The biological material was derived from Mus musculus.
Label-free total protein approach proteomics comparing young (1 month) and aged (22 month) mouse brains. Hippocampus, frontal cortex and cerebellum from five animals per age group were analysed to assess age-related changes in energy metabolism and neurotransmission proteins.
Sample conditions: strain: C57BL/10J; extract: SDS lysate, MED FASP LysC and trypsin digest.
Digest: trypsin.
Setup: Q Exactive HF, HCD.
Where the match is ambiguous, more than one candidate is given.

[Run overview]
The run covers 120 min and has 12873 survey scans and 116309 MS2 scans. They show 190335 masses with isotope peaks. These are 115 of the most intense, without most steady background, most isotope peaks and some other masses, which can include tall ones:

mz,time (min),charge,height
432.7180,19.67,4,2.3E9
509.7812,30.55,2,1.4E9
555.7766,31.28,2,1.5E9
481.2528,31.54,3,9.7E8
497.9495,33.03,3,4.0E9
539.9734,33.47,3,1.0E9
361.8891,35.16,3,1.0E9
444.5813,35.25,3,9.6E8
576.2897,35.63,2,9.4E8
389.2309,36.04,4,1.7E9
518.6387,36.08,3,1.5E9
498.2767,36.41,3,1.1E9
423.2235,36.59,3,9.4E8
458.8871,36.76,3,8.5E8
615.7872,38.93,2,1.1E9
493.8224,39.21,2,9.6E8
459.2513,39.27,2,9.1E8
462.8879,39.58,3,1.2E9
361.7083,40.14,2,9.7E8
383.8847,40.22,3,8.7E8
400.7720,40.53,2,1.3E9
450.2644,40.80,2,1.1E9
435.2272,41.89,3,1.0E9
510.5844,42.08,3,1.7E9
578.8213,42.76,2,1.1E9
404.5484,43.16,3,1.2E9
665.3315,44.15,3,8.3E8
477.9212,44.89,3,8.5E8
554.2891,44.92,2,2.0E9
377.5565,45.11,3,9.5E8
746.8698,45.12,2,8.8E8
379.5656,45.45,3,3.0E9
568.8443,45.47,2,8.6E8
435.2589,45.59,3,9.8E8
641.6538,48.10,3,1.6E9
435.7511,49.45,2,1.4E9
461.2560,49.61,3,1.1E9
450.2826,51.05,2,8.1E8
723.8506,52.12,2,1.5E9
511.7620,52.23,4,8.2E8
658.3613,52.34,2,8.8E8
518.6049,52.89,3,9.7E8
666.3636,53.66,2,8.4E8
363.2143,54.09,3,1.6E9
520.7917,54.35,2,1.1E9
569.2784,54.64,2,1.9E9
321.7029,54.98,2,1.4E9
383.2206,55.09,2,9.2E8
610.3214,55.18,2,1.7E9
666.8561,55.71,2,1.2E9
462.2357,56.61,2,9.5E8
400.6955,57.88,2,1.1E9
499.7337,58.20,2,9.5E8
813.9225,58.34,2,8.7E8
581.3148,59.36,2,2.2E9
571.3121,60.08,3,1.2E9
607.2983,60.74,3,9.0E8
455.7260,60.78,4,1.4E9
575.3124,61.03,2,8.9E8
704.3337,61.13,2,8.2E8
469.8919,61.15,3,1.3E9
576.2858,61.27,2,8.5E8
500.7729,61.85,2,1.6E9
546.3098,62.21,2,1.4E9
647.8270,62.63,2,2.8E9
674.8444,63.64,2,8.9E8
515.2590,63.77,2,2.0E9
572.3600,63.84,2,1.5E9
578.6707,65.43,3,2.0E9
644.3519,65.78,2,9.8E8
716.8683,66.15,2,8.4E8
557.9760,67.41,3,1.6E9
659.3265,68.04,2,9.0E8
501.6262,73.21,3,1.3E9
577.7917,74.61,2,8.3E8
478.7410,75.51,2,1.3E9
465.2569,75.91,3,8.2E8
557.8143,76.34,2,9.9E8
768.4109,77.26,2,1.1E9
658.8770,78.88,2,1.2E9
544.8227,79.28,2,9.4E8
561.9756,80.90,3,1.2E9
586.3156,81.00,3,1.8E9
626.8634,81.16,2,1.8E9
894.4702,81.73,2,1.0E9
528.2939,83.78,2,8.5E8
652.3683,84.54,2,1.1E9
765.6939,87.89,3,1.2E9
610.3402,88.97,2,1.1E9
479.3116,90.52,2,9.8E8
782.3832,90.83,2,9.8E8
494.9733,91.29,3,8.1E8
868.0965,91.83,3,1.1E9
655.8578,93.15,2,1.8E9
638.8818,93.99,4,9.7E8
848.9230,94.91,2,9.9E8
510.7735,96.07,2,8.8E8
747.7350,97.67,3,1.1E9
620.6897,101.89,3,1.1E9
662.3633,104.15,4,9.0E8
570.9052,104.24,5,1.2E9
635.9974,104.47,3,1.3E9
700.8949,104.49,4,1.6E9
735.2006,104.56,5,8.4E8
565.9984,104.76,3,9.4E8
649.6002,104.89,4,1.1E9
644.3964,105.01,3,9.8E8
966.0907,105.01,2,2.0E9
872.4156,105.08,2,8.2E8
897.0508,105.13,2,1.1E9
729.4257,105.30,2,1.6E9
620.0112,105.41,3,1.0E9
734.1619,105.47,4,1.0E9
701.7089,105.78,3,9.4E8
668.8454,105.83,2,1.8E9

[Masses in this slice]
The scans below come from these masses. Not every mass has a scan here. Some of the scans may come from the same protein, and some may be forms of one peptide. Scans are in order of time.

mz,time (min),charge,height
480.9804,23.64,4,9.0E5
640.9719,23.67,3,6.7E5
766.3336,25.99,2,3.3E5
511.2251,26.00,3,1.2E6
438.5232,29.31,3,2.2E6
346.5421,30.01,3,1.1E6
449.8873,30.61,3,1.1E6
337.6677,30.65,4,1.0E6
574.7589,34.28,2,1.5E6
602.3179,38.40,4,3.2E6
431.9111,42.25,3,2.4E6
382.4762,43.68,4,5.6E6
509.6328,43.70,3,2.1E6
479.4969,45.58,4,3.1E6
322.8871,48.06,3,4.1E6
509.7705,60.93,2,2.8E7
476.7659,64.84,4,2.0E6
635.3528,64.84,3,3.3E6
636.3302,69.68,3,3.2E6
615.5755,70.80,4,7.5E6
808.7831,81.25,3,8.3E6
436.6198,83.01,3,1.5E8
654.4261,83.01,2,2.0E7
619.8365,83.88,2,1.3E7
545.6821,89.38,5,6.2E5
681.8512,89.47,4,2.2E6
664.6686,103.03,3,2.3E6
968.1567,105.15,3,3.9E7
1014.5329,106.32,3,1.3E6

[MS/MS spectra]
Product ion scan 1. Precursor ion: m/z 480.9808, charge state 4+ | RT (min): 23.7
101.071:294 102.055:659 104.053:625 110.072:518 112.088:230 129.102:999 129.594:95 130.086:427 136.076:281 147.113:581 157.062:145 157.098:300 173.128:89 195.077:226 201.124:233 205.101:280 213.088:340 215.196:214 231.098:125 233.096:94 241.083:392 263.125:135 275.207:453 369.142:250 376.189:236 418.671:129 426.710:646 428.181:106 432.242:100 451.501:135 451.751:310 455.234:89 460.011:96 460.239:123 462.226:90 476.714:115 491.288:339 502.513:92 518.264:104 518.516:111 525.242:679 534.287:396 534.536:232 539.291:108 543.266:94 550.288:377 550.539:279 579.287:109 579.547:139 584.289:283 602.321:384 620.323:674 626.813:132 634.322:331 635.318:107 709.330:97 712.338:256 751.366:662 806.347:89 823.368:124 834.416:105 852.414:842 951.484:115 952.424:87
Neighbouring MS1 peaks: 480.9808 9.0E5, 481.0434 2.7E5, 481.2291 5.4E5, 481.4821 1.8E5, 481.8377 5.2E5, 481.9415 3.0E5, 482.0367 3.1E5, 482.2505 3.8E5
Putative IDs:
#1 EEQRPSNEVTMETDKK: 90%
Protein: Protein FAM114A2 (Fam114a2, Q8VE88)
Identified fragments:
  101.07 imm. Q
  102.06 a1
  104.05 imm. M
  112.09 imm. R-NH3
  129.10 y1-H2O
  129.59 y2-NH3^2+
  130.09 y1-NH3
  147.11 y1
  173.13 internal-VT-CO
  201.12 internal-VT
  205.10 internal-TM-CO
  231.10 a2
  233.10 internal-TM
  241.08 b2-H2O
  263.13 b4-H2O^2+
  275.21 y2
  369.14 b3-H2O
  376.19 y6^2+
  426.71 y7^2+
  428.18 internal-PSNE
  455.23 internal-RPSN
  491.29 y4
  525.24 b4-H2O
  602.32 y5-H2O
  620.32 y5
  709.33 b6-H2O
  751.37 y6
  823.37 b7-H2O
  852.41 y7
  951.48 y8
  952.42 b8-H2O

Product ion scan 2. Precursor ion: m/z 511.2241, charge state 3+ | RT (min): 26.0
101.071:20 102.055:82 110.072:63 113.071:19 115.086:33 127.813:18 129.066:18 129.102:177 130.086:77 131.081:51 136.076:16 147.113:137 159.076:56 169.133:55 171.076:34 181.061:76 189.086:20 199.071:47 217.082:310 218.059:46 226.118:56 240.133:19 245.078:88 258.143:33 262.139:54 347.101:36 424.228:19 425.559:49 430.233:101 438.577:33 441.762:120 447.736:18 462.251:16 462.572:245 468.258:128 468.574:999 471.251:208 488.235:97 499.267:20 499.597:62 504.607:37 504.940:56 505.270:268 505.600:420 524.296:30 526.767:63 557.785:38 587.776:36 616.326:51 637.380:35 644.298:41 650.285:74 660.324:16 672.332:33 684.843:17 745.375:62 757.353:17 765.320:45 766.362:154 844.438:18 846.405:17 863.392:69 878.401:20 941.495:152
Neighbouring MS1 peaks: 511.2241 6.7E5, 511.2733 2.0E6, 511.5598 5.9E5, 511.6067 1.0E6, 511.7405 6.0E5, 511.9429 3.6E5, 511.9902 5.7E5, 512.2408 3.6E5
Putative IDs:
#1 DENCEPVEKPEDK: 99%
Protein: Protein FAM114A2 (Fam114a2, Q8VE88)
Identified fragments:
  102.06 imm. E
  129.10 y1-H2O
  130.09 y1-NH3
  147.11 y1
  217.08 a2
  245.08 b2
  262.14 y2
  347.10 internal-ENC
  471.25 y8^2+
  488.24 y4
  526.77 y9-H2O^2+
  616.33 y5
  644.30 y11^2+
  745.38 y6
  844.44 y7
  941.50 y8

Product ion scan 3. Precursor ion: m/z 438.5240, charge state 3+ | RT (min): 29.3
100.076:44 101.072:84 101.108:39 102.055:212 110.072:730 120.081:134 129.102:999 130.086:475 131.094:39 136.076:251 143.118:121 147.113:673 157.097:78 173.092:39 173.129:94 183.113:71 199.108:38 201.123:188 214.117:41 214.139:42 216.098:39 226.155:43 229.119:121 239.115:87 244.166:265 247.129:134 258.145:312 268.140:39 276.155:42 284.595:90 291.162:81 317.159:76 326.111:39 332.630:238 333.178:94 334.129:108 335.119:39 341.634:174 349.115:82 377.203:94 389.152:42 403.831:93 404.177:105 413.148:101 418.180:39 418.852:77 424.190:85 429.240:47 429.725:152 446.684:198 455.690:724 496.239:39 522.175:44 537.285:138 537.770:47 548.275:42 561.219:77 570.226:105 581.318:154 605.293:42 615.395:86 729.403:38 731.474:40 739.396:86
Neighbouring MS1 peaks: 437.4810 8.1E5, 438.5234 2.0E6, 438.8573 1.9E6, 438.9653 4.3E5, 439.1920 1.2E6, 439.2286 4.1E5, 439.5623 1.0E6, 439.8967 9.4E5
Putative IDs: unidentified

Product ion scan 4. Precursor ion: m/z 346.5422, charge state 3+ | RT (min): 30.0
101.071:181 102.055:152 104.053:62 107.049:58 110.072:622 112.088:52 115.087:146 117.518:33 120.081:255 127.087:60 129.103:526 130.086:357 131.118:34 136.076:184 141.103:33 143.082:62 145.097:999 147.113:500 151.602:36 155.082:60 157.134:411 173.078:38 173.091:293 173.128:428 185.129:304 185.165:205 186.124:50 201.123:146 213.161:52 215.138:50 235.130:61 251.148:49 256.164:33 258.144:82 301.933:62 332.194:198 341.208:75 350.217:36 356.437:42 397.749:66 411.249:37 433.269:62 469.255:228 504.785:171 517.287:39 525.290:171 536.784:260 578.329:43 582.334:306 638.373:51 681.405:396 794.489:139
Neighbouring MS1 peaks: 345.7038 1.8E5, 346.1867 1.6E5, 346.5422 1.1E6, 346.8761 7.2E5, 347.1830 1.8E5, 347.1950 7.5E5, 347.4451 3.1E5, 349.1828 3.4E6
Putative IDs:
#1 TAALVLHGQK: 99%
Protein: Protein FAM114A2 (Fam114a2, Q8VE88)
Identified fragments:
  101.07 imm. Q
  110.07 imm. H
  115.09 internal-AA-CO
  129.10 y1-H2O
  130.09 y1-NH3
  143.08 internal-AA
  145.10 a2
  147.11 y1
  155.08 b2-H2O
  157.13 internal-AL-CO
  173.09 b2
  185.13 internal-AL
  185.17 internal-LV-CO
  213.16 internal-LV
  235.13 y4^2+
  256.16 internal-AAL
  258.14 y2-NH3
  332.19 y3
  341.21 y6^2+
  350.22 internal-VLH
  397.75 y7^2+
  433.27 y8^2+
  469.26 y4
  582.33 y5
  681.41 y6
  794.49 y7

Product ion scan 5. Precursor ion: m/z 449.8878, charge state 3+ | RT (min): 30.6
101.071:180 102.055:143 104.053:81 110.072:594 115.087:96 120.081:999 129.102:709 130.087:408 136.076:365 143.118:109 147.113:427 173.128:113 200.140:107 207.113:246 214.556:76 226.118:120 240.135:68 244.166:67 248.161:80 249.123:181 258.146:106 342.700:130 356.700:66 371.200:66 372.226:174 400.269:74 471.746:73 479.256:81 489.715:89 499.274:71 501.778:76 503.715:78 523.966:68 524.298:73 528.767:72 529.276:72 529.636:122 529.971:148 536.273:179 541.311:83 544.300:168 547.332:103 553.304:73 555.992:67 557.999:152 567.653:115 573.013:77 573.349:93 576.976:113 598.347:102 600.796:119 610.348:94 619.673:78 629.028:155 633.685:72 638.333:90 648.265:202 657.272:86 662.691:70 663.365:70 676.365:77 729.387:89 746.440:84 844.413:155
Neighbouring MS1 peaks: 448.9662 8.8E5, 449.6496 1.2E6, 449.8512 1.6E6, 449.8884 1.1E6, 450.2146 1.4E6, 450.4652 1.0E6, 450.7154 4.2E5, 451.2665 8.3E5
Putative IDs:
#1 FENLDMSHRAK: 99%
Protein: RNA-binding protein 15 (Rbm15, Q0VBL3)
Identified fragments:
  102.06 imm. E
  104.05 imm. M
  110.07 imm. H
  120.08 imm. F
  129.10 y1-H2O
  130.09 y1-NH3
  147.11 y1
  200.14 y2-H2O
  249.12 a2
  479.26 y8^2+
  536.27 y9^2+
  598.35 y5
  600.80 y10^2+
  729.39 y6
  844.41 y7

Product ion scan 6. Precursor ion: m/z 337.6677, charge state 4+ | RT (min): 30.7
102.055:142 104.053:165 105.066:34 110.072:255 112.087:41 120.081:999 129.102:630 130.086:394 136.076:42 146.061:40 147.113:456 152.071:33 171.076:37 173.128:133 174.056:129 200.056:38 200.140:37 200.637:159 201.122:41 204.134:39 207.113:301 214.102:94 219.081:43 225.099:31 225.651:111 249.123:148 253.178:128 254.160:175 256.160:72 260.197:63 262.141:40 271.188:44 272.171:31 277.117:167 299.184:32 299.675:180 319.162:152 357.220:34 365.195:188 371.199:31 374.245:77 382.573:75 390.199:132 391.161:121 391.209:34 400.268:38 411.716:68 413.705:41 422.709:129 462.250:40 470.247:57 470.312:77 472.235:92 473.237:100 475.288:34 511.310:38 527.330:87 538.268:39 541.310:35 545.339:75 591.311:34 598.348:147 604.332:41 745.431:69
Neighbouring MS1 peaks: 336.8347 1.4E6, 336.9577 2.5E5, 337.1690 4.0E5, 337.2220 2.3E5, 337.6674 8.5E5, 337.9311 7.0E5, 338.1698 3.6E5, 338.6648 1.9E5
Putative IDs:
#1 FENLDMSHRAK: 99%
Protein: RNA-binding protein 15 (Rbm15, Q0VBL3)
Identified fragments:
  102.06 imm. E
  104.05 imm. M
  110.07 imm. H
  112.09 imm. R-NH3
  120.08 imm. F
  129.10 y1-H2O
  130.09 y1-NH3
  147.11 y1
  200.14 y2-H2O
  201.12 y2-NH3
  219.08 internal-MS
  225.10 internal-SH
  249.12 a2
  256.16 y4^2+
  277.12 b2
  299.68 y5^2+
  357.22 y3-NH3
  365.20 y6^2+
  391.16 b3
  413.71 y7-H2O^2+
  422.71 y7^2+
  470.25 y8-H2O^2+
  511.31 y4
  598.35 y5

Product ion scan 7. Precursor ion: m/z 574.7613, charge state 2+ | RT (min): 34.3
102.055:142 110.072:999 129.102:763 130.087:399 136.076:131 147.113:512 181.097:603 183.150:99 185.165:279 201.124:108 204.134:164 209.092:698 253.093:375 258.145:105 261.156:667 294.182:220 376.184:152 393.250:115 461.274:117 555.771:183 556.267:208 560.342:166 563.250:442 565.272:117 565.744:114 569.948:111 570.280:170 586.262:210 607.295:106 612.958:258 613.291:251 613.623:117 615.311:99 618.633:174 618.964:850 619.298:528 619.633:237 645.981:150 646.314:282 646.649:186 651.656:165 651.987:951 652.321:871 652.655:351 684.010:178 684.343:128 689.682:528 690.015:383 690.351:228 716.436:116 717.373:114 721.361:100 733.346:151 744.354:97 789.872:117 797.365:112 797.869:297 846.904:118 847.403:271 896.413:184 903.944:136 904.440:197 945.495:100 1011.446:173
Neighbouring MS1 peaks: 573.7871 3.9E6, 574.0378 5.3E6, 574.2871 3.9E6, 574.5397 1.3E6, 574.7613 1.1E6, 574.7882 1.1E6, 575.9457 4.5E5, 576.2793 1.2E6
Putative IDs:
#1 HDSFVPCSEK: 90%
Protein: ARF GTPase-activating protein GIT1 (Git1, Q68FF6)
Identified fragments:
  102.06 imm. E
  110.07 imm. H
  129.10 y1-H2O
  130.09 y1-NH3
  147.11 y1
  253.09 b2
  258.15 y2-H2O
  563.25 y5
  586.26 b5
  896.41 y8
  1011.45 y9

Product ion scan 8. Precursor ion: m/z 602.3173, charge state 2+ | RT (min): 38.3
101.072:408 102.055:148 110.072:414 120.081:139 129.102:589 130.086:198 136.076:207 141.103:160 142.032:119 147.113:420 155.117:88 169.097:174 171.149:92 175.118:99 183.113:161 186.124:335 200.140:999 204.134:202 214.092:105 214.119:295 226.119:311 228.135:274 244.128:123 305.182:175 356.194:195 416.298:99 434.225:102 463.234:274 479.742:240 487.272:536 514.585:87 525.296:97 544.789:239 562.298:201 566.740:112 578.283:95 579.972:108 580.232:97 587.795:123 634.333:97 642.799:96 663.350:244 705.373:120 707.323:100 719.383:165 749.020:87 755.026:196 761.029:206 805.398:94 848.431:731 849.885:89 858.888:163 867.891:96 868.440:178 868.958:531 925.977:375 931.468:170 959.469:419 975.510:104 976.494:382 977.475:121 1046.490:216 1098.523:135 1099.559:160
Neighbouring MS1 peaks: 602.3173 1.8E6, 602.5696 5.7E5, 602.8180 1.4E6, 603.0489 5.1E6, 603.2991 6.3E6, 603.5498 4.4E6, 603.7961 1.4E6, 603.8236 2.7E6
Putative IDs:
#1 NLQGQTVCNVK: 90%
Protein: Nucleoporin 205 (Nup205, B9EJ54)
Identified fragments:
  101.07 imm. Q
  129.10 y1-H2O
  130.09 y1-NH3
  147.11 y1
  200.14 a2
  228.14 b2
  356.19 b3
  463.23 y4
  479.74 y9-H2O^2+
  562.30 y5
  663.35 y6
  848.43 y8
  959.47 y9-NH3
  976.49 y9

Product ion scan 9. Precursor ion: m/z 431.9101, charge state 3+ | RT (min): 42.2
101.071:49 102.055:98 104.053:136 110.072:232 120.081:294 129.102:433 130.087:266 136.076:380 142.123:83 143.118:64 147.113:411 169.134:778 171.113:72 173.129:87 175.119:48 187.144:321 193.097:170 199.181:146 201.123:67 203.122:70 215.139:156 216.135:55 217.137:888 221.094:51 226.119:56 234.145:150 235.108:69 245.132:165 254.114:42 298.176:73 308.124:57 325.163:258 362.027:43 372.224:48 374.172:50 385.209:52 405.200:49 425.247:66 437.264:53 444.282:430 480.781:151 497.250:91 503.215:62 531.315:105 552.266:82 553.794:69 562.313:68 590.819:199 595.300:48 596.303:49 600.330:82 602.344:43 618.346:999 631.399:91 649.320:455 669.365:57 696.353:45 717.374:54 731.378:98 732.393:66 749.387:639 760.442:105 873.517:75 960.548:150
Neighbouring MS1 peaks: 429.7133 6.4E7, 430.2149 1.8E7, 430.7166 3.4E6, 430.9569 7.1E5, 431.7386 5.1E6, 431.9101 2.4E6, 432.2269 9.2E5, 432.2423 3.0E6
Putative IDs:
#1 LGYSLEQRTVK: 99%
Protein: Histone PARylation factor 1 (Hpf1, Q8CFE2)
Identified fragments:
  101.07 imm. Q
  102.06 imm. E
  129.10 y1-H2O
  130.09 y1-NH3
  136.08 imm. Y
  143.12 a2
  147.11 y1
  171.11 b2
  437.26 y7^2+
  480.78 y8^2+
  553.79 y9-NH3^2+
  562.31 y9^2+
  590.82 y10^2+
  631.40 y5
  760.44 y6
  873.52 y7
  960.55 y8

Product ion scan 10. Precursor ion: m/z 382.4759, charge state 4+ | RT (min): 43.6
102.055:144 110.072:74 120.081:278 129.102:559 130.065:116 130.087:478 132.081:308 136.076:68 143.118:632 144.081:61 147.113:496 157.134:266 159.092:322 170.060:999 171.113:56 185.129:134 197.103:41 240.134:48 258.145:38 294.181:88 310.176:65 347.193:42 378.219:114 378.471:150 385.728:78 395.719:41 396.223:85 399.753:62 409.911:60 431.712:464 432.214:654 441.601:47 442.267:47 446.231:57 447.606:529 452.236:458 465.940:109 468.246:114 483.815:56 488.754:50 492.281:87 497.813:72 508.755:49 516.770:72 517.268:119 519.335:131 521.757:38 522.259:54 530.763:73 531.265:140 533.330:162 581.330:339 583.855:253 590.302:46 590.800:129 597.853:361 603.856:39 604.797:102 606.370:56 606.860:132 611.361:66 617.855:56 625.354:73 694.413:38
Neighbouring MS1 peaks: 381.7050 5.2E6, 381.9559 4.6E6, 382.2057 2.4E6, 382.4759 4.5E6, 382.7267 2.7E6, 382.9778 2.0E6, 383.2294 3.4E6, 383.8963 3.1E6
Putative IDs:
#1 WIRTSLARPVAEK: 99%
Protein: Protein FAM114A2 (Fam114a2, Q8VE88)
Identified fragments:
  102.06 imm. E
  129.10 y1-H2O
  130.09 y1-NH3
  147.11 y1
  159.09 imm. W
  258.15 y2-H2O
  347.19 y3
  378.22 parent-NH3^4+
  378.47 parent-NH3^4+ M+1
  385.73 y7^2+
  409.91 y11^3+
  442.27 y8^2+
  447.61 y12^3+
  617.86 b11-NH3^2+

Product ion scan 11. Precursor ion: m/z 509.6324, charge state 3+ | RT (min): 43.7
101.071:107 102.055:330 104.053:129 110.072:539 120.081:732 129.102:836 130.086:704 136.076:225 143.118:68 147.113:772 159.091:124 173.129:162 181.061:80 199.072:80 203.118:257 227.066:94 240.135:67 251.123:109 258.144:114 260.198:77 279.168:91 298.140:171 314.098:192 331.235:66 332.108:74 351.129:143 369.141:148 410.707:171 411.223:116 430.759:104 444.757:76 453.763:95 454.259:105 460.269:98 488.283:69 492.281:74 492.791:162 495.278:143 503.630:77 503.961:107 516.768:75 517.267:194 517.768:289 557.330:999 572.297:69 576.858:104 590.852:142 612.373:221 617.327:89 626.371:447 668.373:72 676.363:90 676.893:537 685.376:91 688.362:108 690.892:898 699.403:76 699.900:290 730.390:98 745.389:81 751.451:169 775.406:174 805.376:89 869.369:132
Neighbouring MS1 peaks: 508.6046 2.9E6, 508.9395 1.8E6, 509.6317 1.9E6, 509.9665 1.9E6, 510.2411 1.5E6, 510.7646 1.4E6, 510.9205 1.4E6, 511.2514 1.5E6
Putative IDs:
#1 WIRTSLARPVAEK: 99%
Protein: Protein FAM114A2 (Fam114a2, Q8VE88)
Identified fragments:
  102.06 imm. E
  129.10 y1-H2O
  130.09 y1-NH3
  147.11 y1
  159.09 imm. W
  258.14 y2-H2O
  492.79 b8^2+
  503.63 parent-H2O^3+
  503.96 parent-NH3^3+
  590.85 b10^2+
  626.37 b11^2+
  690.89 b12^2+
Probably mixed in: EDSMPEALK/2 at m/z 510.24, with y2 260.20, y3 331.24, b3 332.11, y5 557.33, y7 775.41

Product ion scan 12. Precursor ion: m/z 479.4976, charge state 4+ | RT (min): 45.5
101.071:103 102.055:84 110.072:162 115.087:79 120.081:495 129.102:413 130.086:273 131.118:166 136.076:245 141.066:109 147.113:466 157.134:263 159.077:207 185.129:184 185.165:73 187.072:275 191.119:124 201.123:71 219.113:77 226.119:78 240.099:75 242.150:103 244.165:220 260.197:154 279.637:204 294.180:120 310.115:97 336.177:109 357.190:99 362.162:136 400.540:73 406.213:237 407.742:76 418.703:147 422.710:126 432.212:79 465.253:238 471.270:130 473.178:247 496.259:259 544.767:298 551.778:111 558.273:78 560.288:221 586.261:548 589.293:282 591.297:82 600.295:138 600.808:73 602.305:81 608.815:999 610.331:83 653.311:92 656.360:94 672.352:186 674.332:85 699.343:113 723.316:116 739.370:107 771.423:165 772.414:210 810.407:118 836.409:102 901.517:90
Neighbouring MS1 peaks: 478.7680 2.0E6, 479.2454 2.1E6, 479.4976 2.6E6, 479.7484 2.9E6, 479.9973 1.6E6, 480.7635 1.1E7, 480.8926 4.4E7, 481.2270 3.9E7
Putative IDs:
#1 N(deam)GHYIIPQMADRSRQK: 90%
Protein: ARF GTPase-activating protein GIT1 (Git1, Q68FF6)
Identified fragments:
  101.07 imm. Q
  110.07 imm. H
  129.10 y1-H2O
  130.09 y1-NH3
  136.08 imm. Y
  147.11 y1
  159.08 internal-AD-CO
  187.07 internal-AD
  226.12 internal-PQ
  310.12 b3
  406.21 y10^3+
  473.18 b4
  496.26 y8^2+
  551.78 y9-NH3^2+
  560.29 y9^2+
  586.26 b5
  608.82 y10^2+
  699.34 b6
  771.42 y6-H2O
  772.41 y6-NH3

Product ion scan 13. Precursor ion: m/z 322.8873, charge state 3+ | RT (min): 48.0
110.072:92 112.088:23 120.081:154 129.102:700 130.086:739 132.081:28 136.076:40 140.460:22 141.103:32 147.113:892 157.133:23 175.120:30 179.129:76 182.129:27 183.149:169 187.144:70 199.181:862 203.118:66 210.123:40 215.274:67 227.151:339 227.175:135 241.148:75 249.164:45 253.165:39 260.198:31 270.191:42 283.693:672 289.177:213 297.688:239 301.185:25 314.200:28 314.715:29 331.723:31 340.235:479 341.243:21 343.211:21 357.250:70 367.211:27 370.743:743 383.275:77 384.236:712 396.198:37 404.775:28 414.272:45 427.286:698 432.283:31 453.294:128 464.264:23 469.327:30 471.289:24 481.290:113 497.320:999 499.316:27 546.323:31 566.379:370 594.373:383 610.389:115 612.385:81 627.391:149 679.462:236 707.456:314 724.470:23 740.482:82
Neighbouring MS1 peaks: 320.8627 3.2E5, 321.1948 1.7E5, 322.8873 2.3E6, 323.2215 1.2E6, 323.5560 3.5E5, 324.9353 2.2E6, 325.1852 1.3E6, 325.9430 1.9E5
Putative IDs:
#1 IIIRNPIK: 99%
Protein: RNA-binding protein 15 (Rbm15, Q0VBL3)
Identified fragments:
  112.09 imm. R-NH3
  129.10 y1-H2O
  130.09 y1-NH3
  147.11 y1
  179.13 y3^2+
  199.18 a2
  227.18 b2
  260.20 y2
  314.20 y5^2+
  357.25 y3
  370.74 y6^2+
  383.28 internal-IIR
  384.24 internal-IRN
  427.29 y7^2+
  471.29 y4
  481.29 internal-IRNP
  497.32 internal-IIRN
  627.39 y5
  679.46 a6
  707.46 b6
  740.48 y6

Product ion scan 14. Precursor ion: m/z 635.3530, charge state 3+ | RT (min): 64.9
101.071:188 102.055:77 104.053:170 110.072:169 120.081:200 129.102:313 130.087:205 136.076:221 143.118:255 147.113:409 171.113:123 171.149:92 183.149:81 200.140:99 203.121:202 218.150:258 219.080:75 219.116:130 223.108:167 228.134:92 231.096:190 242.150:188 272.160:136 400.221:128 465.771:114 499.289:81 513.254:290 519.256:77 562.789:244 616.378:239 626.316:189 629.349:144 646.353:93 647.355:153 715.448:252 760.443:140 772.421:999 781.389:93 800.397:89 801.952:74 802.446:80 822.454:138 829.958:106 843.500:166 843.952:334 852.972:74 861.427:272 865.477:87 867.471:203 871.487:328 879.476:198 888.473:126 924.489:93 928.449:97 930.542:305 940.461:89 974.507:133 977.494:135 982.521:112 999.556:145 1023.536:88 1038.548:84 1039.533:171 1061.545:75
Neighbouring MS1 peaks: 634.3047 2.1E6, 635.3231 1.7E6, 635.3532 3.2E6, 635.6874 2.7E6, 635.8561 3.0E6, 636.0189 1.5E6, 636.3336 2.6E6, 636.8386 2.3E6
Putative IDs:
#1 GLMNRTSTLSQVLREAK: 99%
Protein: Protein FAM114A2 (Fam114a2, Q8VE88)
Identified fragments:
  101.07 imm. Q
  102.06 imm. E
  104.05 imm. M
  129.10 y1-H2O
  130.09 y1-NH3
  143.12 a2
  147.11 y1
  171.11 b2
  200.14 y2-H2O
  218.15 y2
  465.77 y8^2+
  616.38 y5
  629.35 parent-H2O^3+
  715.45 y6
  801.95 y14^2+
  802.45 y14^2+ M+1
  843.50 y7
  843.95 b15^2+
  861.43 b8
  867.47 y15^2+
  879.48 b16^2+
  930.54 y8
  974.51 b9
  1061.55 b10

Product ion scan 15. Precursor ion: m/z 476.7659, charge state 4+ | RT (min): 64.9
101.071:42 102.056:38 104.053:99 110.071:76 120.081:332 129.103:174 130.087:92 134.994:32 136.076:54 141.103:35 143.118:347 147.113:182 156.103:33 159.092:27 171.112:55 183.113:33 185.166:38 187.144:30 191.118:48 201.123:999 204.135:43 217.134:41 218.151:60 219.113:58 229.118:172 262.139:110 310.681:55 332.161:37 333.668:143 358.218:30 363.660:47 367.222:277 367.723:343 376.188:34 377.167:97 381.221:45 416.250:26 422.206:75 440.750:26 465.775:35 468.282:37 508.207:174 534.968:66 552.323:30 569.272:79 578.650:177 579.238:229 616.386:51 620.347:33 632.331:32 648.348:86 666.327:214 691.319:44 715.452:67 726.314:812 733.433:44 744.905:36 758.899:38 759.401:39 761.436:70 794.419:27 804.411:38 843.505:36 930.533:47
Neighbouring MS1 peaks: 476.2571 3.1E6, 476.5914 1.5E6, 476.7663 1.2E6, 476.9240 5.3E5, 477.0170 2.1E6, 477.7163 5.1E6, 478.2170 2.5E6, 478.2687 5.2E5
Same neutral mass as scan 14, at another charge and at about the same time. Shared peaks include that scan's b2, y1, y2, y5, y6, y7, y8 and y8^2+.
Putative IDs:
#1 GLMNRTSTLSQVLREAK: 99%
Protein: Protein FAM114A2 (Fam114a2, Q8VE88)
Identified fragments:
  101.07 imm. Q
  102.06 imm. E
  104.05 imm. M
  129.10 y1-H2O
  130.09 y1-NH3
  143.12 a2
  147.11 y1
  171.11 b2
  201.12 y2-NH3
  218.15 y2
  422.21 b8-H2O^2+
  465.78 y8^2+
  534.97 y14^3+
  578.65 y15^3+
  616.39 y5
  715.45 y6
  843.51 y7
  930.53 y8
Probably mixed in: DIFAMDDK/2 at m/z 477.72, with b2 229.12, y2 262.14, b3 376.19, y3 377.17, y4 508.21, y6 726.31

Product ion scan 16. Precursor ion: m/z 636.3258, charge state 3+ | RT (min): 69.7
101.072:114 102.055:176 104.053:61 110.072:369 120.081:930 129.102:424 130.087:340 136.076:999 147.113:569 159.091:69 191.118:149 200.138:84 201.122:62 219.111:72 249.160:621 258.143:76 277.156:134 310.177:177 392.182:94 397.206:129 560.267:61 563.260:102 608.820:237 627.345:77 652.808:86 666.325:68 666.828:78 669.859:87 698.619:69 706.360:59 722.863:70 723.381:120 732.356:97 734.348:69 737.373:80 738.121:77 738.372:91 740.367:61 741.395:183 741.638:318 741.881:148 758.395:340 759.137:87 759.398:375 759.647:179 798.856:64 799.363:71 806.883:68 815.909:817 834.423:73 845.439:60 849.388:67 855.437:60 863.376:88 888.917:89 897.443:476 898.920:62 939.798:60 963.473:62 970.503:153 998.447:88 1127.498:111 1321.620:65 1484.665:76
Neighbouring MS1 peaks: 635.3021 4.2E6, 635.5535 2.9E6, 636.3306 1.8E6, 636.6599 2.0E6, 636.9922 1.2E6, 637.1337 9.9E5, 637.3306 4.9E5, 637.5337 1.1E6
Putative IDs:
#1 IYDALDNRTLATYSYK: 99%
Protein: Cell division cycle protein 16 homolog (Cdc16, Q8R349)
Identified fragments:
  129.10 y1-H2O
  130.09 y1-NH3
  136.08 imm. Y
  147.11 y1
  249.16 a2
  277.16 b2
  310.18 y2
  392.18 b3
  397.21 y3
  560.27 y4
  608.82 y10^2+
  666.33 y11^2+
  666.83 y11^2+ M+1
  732.36 y6
  758.40 y13^2+
  815.91 y14^2+
  845.44 y7
  888.92 y15-NH3^2+
  897.44 y15^2+

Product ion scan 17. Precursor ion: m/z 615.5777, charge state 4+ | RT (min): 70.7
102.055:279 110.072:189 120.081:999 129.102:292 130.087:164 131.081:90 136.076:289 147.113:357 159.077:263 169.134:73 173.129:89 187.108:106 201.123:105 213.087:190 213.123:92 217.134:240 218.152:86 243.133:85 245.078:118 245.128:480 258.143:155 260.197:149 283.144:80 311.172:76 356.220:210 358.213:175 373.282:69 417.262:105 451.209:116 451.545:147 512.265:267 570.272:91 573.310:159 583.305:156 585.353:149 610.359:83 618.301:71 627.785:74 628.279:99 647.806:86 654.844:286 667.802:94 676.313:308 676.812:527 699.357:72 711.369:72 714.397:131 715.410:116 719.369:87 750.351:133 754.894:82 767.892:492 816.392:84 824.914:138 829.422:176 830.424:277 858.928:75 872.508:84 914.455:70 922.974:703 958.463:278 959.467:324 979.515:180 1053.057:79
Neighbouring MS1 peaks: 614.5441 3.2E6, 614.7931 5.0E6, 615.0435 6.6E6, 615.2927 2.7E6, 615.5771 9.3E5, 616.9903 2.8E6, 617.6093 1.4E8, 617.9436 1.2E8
Putative IDs:
#1 SAVPFLPVNPEYSATRNQGRQK: 99%
Protein: ARF GTPase-activating protein GIT1 (Git1, Q68FF6)
Identified fragments:
  102.06 imm. E
  120.08 imm. F
  129.10 y1-H2O
  130.09 y1-NH3
  131.08 a2
  136.08 imm. Y
  147.11 y1
  159.08 b2
  217.13 internal-PF-CO
  245.13 internal-PF
  258.14 b3
  311.17 internal-PVN
  358.21 internal-PFL
  512.27 y13^3+
  573.31 y10^2+
  583.31 y15^3+
  654.84 y11^2+
  719.37 y12^2+
  767.89 y13^2+
  816.39 y14-NH3^2+
  824.91 y14^2+
  914.46 y16-NH3^2+
  922.97 y16^2+
  979.52 y17^2+
  1053.06 y18^2+
Probably mixed in: LRFPAEDEFPDLSSHNNHMAK/4 at m/z 614.54, with y2 218.15, b3 417.26, b5 585.35, b6 714.40, b7 829.42, b8 958.46

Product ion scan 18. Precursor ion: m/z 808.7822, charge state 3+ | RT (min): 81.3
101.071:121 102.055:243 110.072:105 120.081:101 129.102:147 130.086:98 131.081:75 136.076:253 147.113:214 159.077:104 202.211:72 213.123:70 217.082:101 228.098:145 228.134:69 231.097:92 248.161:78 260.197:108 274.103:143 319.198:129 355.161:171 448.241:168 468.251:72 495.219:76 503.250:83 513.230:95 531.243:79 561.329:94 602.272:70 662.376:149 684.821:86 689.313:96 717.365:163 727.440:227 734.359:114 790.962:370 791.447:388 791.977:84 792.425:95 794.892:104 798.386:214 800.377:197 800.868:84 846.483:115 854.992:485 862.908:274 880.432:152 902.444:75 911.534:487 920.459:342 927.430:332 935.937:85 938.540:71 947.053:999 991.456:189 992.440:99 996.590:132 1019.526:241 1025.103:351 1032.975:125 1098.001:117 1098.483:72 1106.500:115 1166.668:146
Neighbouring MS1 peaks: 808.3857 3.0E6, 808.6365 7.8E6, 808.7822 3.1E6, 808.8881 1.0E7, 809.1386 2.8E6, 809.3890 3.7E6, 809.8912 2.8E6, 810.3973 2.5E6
Putative IDs:
#1 ASSEGVAIQGQQGTRLLPEQLIK isolated at M+1: 99%
Protein: Nucleoporin 205 (Nup205, B9EJ54)
Identified fragments:
  101.07 imm. Q
  102.06 imm. E
  129.10 y1-H2O
  130.09 y1-NH3
  131.08 a2
  147.11 y1
  159.08 b2
  217.08 internal-SE
  228.10 b3-H2O
  228.13 internal-GVA
  260.20 y2
  274.10 internal-SEG
  355.16 internal-PEQ
  503.25 a6
  513.23 b6-H2O
  531.24 b6
  602.27 b7
  727.44 y6
  790.96 y14^2+
  792.43 b16^2+
  846.48 y15-NH3^2+
  854.99 y15^2+
  911.53 y16^2+
  938.54 y17-NH3^2+
  947.05 y17^2+
  996.59 y18^2+
  1025.10 y19^2+

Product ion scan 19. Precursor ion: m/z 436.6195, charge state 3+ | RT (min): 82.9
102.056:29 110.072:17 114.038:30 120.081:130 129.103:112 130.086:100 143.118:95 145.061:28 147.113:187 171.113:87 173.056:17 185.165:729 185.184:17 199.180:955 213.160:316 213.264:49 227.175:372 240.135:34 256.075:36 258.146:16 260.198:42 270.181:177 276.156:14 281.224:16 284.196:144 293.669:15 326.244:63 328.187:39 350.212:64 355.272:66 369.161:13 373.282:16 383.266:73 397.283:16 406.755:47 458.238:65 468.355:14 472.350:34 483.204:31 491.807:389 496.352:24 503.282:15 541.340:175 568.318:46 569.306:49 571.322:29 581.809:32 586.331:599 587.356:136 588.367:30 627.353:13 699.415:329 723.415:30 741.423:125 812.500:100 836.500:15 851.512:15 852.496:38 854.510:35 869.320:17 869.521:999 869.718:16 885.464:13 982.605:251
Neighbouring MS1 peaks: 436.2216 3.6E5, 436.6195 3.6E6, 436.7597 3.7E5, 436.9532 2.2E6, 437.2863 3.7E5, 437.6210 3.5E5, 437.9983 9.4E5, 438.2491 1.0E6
Putative IDs:
#1 IIVLGLLPRGEK: 90%
Protein: Platelet-activating factor acetylhydrolase IB subunit alpha2 (Pafah1b2, Q61206)
Identified fragments:
  102.06 imm. E
  129.10 y1-H2O
  130.09 y1-NH3
  143.12 internal-LG-CO
  147.11 y1
  171.11 internal-LG
  185.17 internal-IV-CO
  199.18 a2
  213.16 internal-IV
  227.18 b2
  258.15 y2-H2O
  270.18 internal-VLG
  276.16 y2
  284.20 internal-LGL
  293.67 y5^2+
  326.24 b3
  350.21 y6^2+
  383.27 internal-IVLG
  397.28 internal-LGLL
  406.76 y7^2+
  468.36 a5
  491.81 y9^2+
  496.35 b5
  541.34 y10^2+
  568.32 y5-H2O
  569.31 y5-NH3
  586.33 y5
  699.42 y6
  812.50 y7
  851.51 y8-H2O
  852.50 y8-NH3
  869.52 y8
  982.61 y9

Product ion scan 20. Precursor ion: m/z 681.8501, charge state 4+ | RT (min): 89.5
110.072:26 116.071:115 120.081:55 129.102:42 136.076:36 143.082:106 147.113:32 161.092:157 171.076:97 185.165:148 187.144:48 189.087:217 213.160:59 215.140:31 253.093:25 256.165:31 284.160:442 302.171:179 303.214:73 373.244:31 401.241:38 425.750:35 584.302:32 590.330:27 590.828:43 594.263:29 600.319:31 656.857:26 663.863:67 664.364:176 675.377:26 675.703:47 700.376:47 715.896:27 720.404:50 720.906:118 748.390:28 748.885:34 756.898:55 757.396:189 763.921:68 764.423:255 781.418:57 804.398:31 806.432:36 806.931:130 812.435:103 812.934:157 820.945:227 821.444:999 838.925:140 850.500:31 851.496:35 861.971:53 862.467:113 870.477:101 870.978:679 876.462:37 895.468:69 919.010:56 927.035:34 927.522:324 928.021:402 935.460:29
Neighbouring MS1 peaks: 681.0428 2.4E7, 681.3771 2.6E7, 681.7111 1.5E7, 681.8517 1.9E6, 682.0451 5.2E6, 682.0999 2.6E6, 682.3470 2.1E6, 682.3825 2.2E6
Putative IDs:
#1 EHQQALDILDMEEPINRRLFEK: 90%
Protein: Cell division cycle protein 16 homolog (Cdc16, Q8R349)
Identified fragments:
  110.07 imm. H
  120.08 imm. F
  129.10 y1-H2O
  147.11 y1
  594.26 b5
  675.38 y5-NH3
  715.90 y11^2+
  781.42 y12^2+
  838.93 y13^2+
  895.47 y14^2+
  935.46 b8

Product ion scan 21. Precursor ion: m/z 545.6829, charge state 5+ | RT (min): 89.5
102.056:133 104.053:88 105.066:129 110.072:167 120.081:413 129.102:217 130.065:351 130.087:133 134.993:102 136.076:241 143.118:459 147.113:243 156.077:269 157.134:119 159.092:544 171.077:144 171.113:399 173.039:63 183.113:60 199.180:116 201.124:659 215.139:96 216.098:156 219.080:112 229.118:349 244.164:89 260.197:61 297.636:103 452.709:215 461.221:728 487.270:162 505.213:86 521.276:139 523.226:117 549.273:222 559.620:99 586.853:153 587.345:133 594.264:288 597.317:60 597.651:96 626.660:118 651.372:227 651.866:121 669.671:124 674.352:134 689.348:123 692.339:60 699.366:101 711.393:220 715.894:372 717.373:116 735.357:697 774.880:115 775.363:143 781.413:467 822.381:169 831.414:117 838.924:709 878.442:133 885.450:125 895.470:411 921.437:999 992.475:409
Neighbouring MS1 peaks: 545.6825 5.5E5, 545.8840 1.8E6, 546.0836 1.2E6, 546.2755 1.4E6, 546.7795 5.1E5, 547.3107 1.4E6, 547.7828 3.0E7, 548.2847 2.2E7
The same neutral mass as scan 20, at another charge and at about the same time. The peaks in common include that scan's b5, y1, y11^2+, y12^2+, y13^2+ and y14^2+.
Putative IDs:
#1 EHQQALDILDMEEPINRRLFEK: 90%
Protein: Cell division cycle protein 16 homolog (Cdc16, Q8R349)
Identified fragments:
  102.06 a1
  104.05 imm. M
  110.07 imm. H
  120.08 imm. F
  129.10 y1-H2O
  130.09 y1-NH3
  147.11 y1
  297.64 b5^2+
  505.21 b4-H2O
  521.28 y12^3+
  523.23 b4
  559.62 y13^3+
  586.85 y9^2+
  594.26 b5
  597.32 y14^3+
  597.65 y14^3+ M+1
  651.37 y10^2+
  715.89 y11^2+
  781.41 y12^2+
  822.38 b7
  838.92 y13^2+
  895.47 y14^2+

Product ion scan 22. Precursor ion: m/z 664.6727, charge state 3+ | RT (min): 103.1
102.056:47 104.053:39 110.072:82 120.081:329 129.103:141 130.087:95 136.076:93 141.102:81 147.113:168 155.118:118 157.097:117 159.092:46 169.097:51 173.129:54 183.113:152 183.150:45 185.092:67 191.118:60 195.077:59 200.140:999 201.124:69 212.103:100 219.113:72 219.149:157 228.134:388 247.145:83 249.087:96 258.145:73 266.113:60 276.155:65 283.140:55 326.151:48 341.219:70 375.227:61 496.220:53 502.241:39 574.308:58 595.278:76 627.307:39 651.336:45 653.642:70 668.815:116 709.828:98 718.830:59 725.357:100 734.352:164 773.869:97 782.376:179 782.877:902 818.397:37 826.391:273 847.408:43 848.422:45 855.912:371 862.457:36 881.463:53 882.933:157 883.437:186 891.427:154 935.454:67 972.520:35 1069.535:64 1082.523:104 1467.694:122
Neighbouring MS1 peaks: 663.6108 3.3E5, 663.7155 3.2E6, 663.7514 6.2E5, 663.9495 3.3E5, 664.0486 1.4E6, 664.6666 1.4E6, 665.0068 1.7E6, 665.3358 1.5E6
Putative IDs:
#1 NIISPPWDFRDFEVEK: 90%
Protein: Cell division cycle protein 16 homolog (Cdc16, Q8R349)
Identified fragments:
  102.06 imm. E
  120.08 imm. F
  129.10 y1-H2O
  130.09 y1-NH3
  147.11 y1
  157.10 internal-SP-CO
  159.09 imm. W
  173.13 internal-IS-CO
  183.11 internal-IS-H2O
  185.09 internal-SP
  200.14 a2
  201.12 internal-IS
  228.13 b2
  258.15 y2-H2O
  276.16 y2
  341.22 b3
  375.23 y3
  496.22 internal-PPWD
  651.34 y5
  734.35 y11^2+
  773.87 y12-H2O^2+
  782.88 y12^2+
  826.39 y13^2+
  882.93 y14^2+
  883.44 y14^2+ M+1
  1069.54 y8
  1467.69 y11

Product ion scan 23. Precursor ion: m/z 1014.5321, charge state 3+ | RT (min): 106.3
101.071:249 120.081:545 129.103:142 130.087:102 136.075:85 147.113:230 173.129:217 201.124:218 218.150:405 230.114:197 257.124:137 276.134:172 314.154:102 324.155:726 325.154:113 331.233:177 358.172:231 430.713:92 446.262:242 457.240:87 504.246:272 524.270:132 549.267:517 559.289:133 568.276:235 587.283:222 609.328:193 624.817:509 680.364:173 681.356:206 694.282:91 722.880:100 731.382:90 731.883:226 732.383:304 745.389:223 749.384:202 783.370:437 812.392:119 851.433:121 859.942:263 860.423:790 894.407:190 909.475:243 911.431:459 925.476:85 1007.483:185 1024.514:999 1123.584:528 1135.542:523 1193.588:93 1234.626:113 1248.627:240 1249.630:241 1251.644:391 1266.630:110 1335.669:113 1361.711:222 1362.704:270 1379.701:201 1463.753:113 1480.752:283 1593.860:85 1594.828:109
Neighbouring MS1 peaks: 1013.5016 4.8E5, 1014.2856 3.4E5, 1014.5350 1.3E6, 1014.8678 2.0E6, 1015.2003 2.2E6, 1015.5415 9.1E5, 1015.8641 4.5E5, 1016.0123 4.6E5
Putative IDs:
#1 TVPPEPGAPVDFQLLTQQVIQCAYDIAK: 99%
Protein: ARF GTPase-activating protein GIT1 (Git1, Q68FF6)
Identified fragments:
  101.07 imm. Q
  120.08 imm. F
  129.10 y1-H2O
  130.09 y1-NH3
  136.08 imm. Y
  147.11 y1
  173.13 a2
  201.12 b2
  218.15 y2
  230.11 internal-TQ
  257.12 internal-QQ
  276.13 internal-FQ
  324.16 internal-PPE
  331.23 y3
  358.17 internal-TQQ
  446.26 y4
  457.24 internal-TQQV
  504.25 y9-NH3^2+
  524.27 b5
  549.27 internal-PPEPGA
  587.28 internal-PVDFQ
  609.33 y5
  680.36 y6
  681.36 y12-H2O^2+
  731.38 b8-H2O
  749.38 b8
  783.37 y7
  894.41 y8-NH3
  909.48 y16-NH3^2+
  911.43 y8
  1007.48 y9-NH3
  1024.51 y9
  1123.58 y10
  1234.63 y11-NH3
  1251.64 y11
  1335.67 b13
  1379.70 y12
  1480.75 y13

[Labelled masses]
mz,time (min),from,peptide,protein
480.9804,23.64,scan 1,EEQRPSNEVTMETDKK,Fam114a2
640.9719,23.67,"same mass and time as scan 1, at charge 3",EEQRPSNEVTMETDKK,Fam114a2
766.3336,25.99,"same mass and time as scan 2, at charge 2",DENCEPVEKPEDK,Fam114a2
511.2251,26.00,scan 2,DENCEPVEKPEDK,Fam114a2
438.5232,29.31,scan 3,unlabelled,-
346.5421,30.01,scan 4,TAALVLHGQK,Fam114a2
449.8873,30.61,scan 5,FENLDMSHRAK,Rbm15
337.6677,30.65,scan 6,FENLDMSHRAK,Rbm15
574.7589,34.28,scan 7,HDSFVPCSEK,Git1
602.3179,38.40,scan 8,NLQGQTVCNVK,Nup205
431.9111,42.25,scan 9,LGYSLEQRTVK,Hpf1
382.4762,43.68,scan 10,WIRTSLARPVAEK,Fam114a2
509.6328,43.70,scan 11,WIRTSLARPVAEK,Fam114a2
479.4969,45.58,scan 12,N(deam)GHYIIPQMADRSRQK,Git1
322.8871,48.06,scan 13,IIIRNPIK,Rbm15
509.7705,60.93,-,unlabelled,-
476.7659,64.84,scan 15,GLMNRTSTLSQVLREAK,Fam114a2
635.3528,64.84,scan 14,GLMNRTSTLSQVLREAK,Fam114a2
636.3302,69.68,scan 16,IYDALDNRTLATYSYK,Cdc16
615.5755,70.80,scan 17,SAVPFLPVNPEYSATRNQGRQK,Git1
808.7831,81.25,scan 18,ASSEGVAIQGQQGTRLLPEQLIK isolated at M+1,Nup205
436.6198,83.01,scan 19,IIVLGLLPRGEK,Pafah1b2
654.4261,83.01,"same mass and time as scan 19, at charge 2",IIVLGLLPRGEK,Pafah1b2
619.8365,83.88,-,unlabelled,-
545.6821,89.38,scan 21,EHQQALDILDMEEPINRRLFEK,Cdc16
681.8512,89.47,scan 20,EHQQALDILDMEEPINRRLFEK,Cdc16
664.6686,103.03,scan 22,NIISPPWDFRDFEVEK,Cdc16
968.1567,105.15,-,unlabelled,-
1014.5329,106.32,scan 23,TVPPEPGAPVDFQLLTQQVIQCAYDIAK,Git1

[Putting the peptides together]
- Scans 1, 2, 4, 10, 11, 14 and 15: 5 peptides of Protein FAM114A2 (Fam114a2, Q8VE88). These scans cover residues 21-33, 196-212, 215-230, 335-347 and 392-401 of its 497 residues.
- Scans 5, 6 and 13: 2 peptides of RNA-binding protein 15 (Rbm15, Q0VBL3). These scans cover residues 420-430 and 437-444 of its 962 residues.
- Scans 7, 12, 17 and 23: 4 peptides of ARF GTPase-activating protein GIT1 (Git1, Q68FF6). These scans cover residues 243-258, 319-340, 677-686 and 728-755 of its 770 residues.
- Scans 8 and 18: 2 peptides of Nucleoporin 205 (Nup205, B9EJ54). These scans cover residues 70-92 and 1220-1230 of its 2008 residues.
- Scans 16, 20, 21 and 22: 3 peptides of Cell division cycle protein 16 homolog (Cdc16, Q8R349). These scans cover residues 85-106, 139-154 and 557-572 of its 620 residues.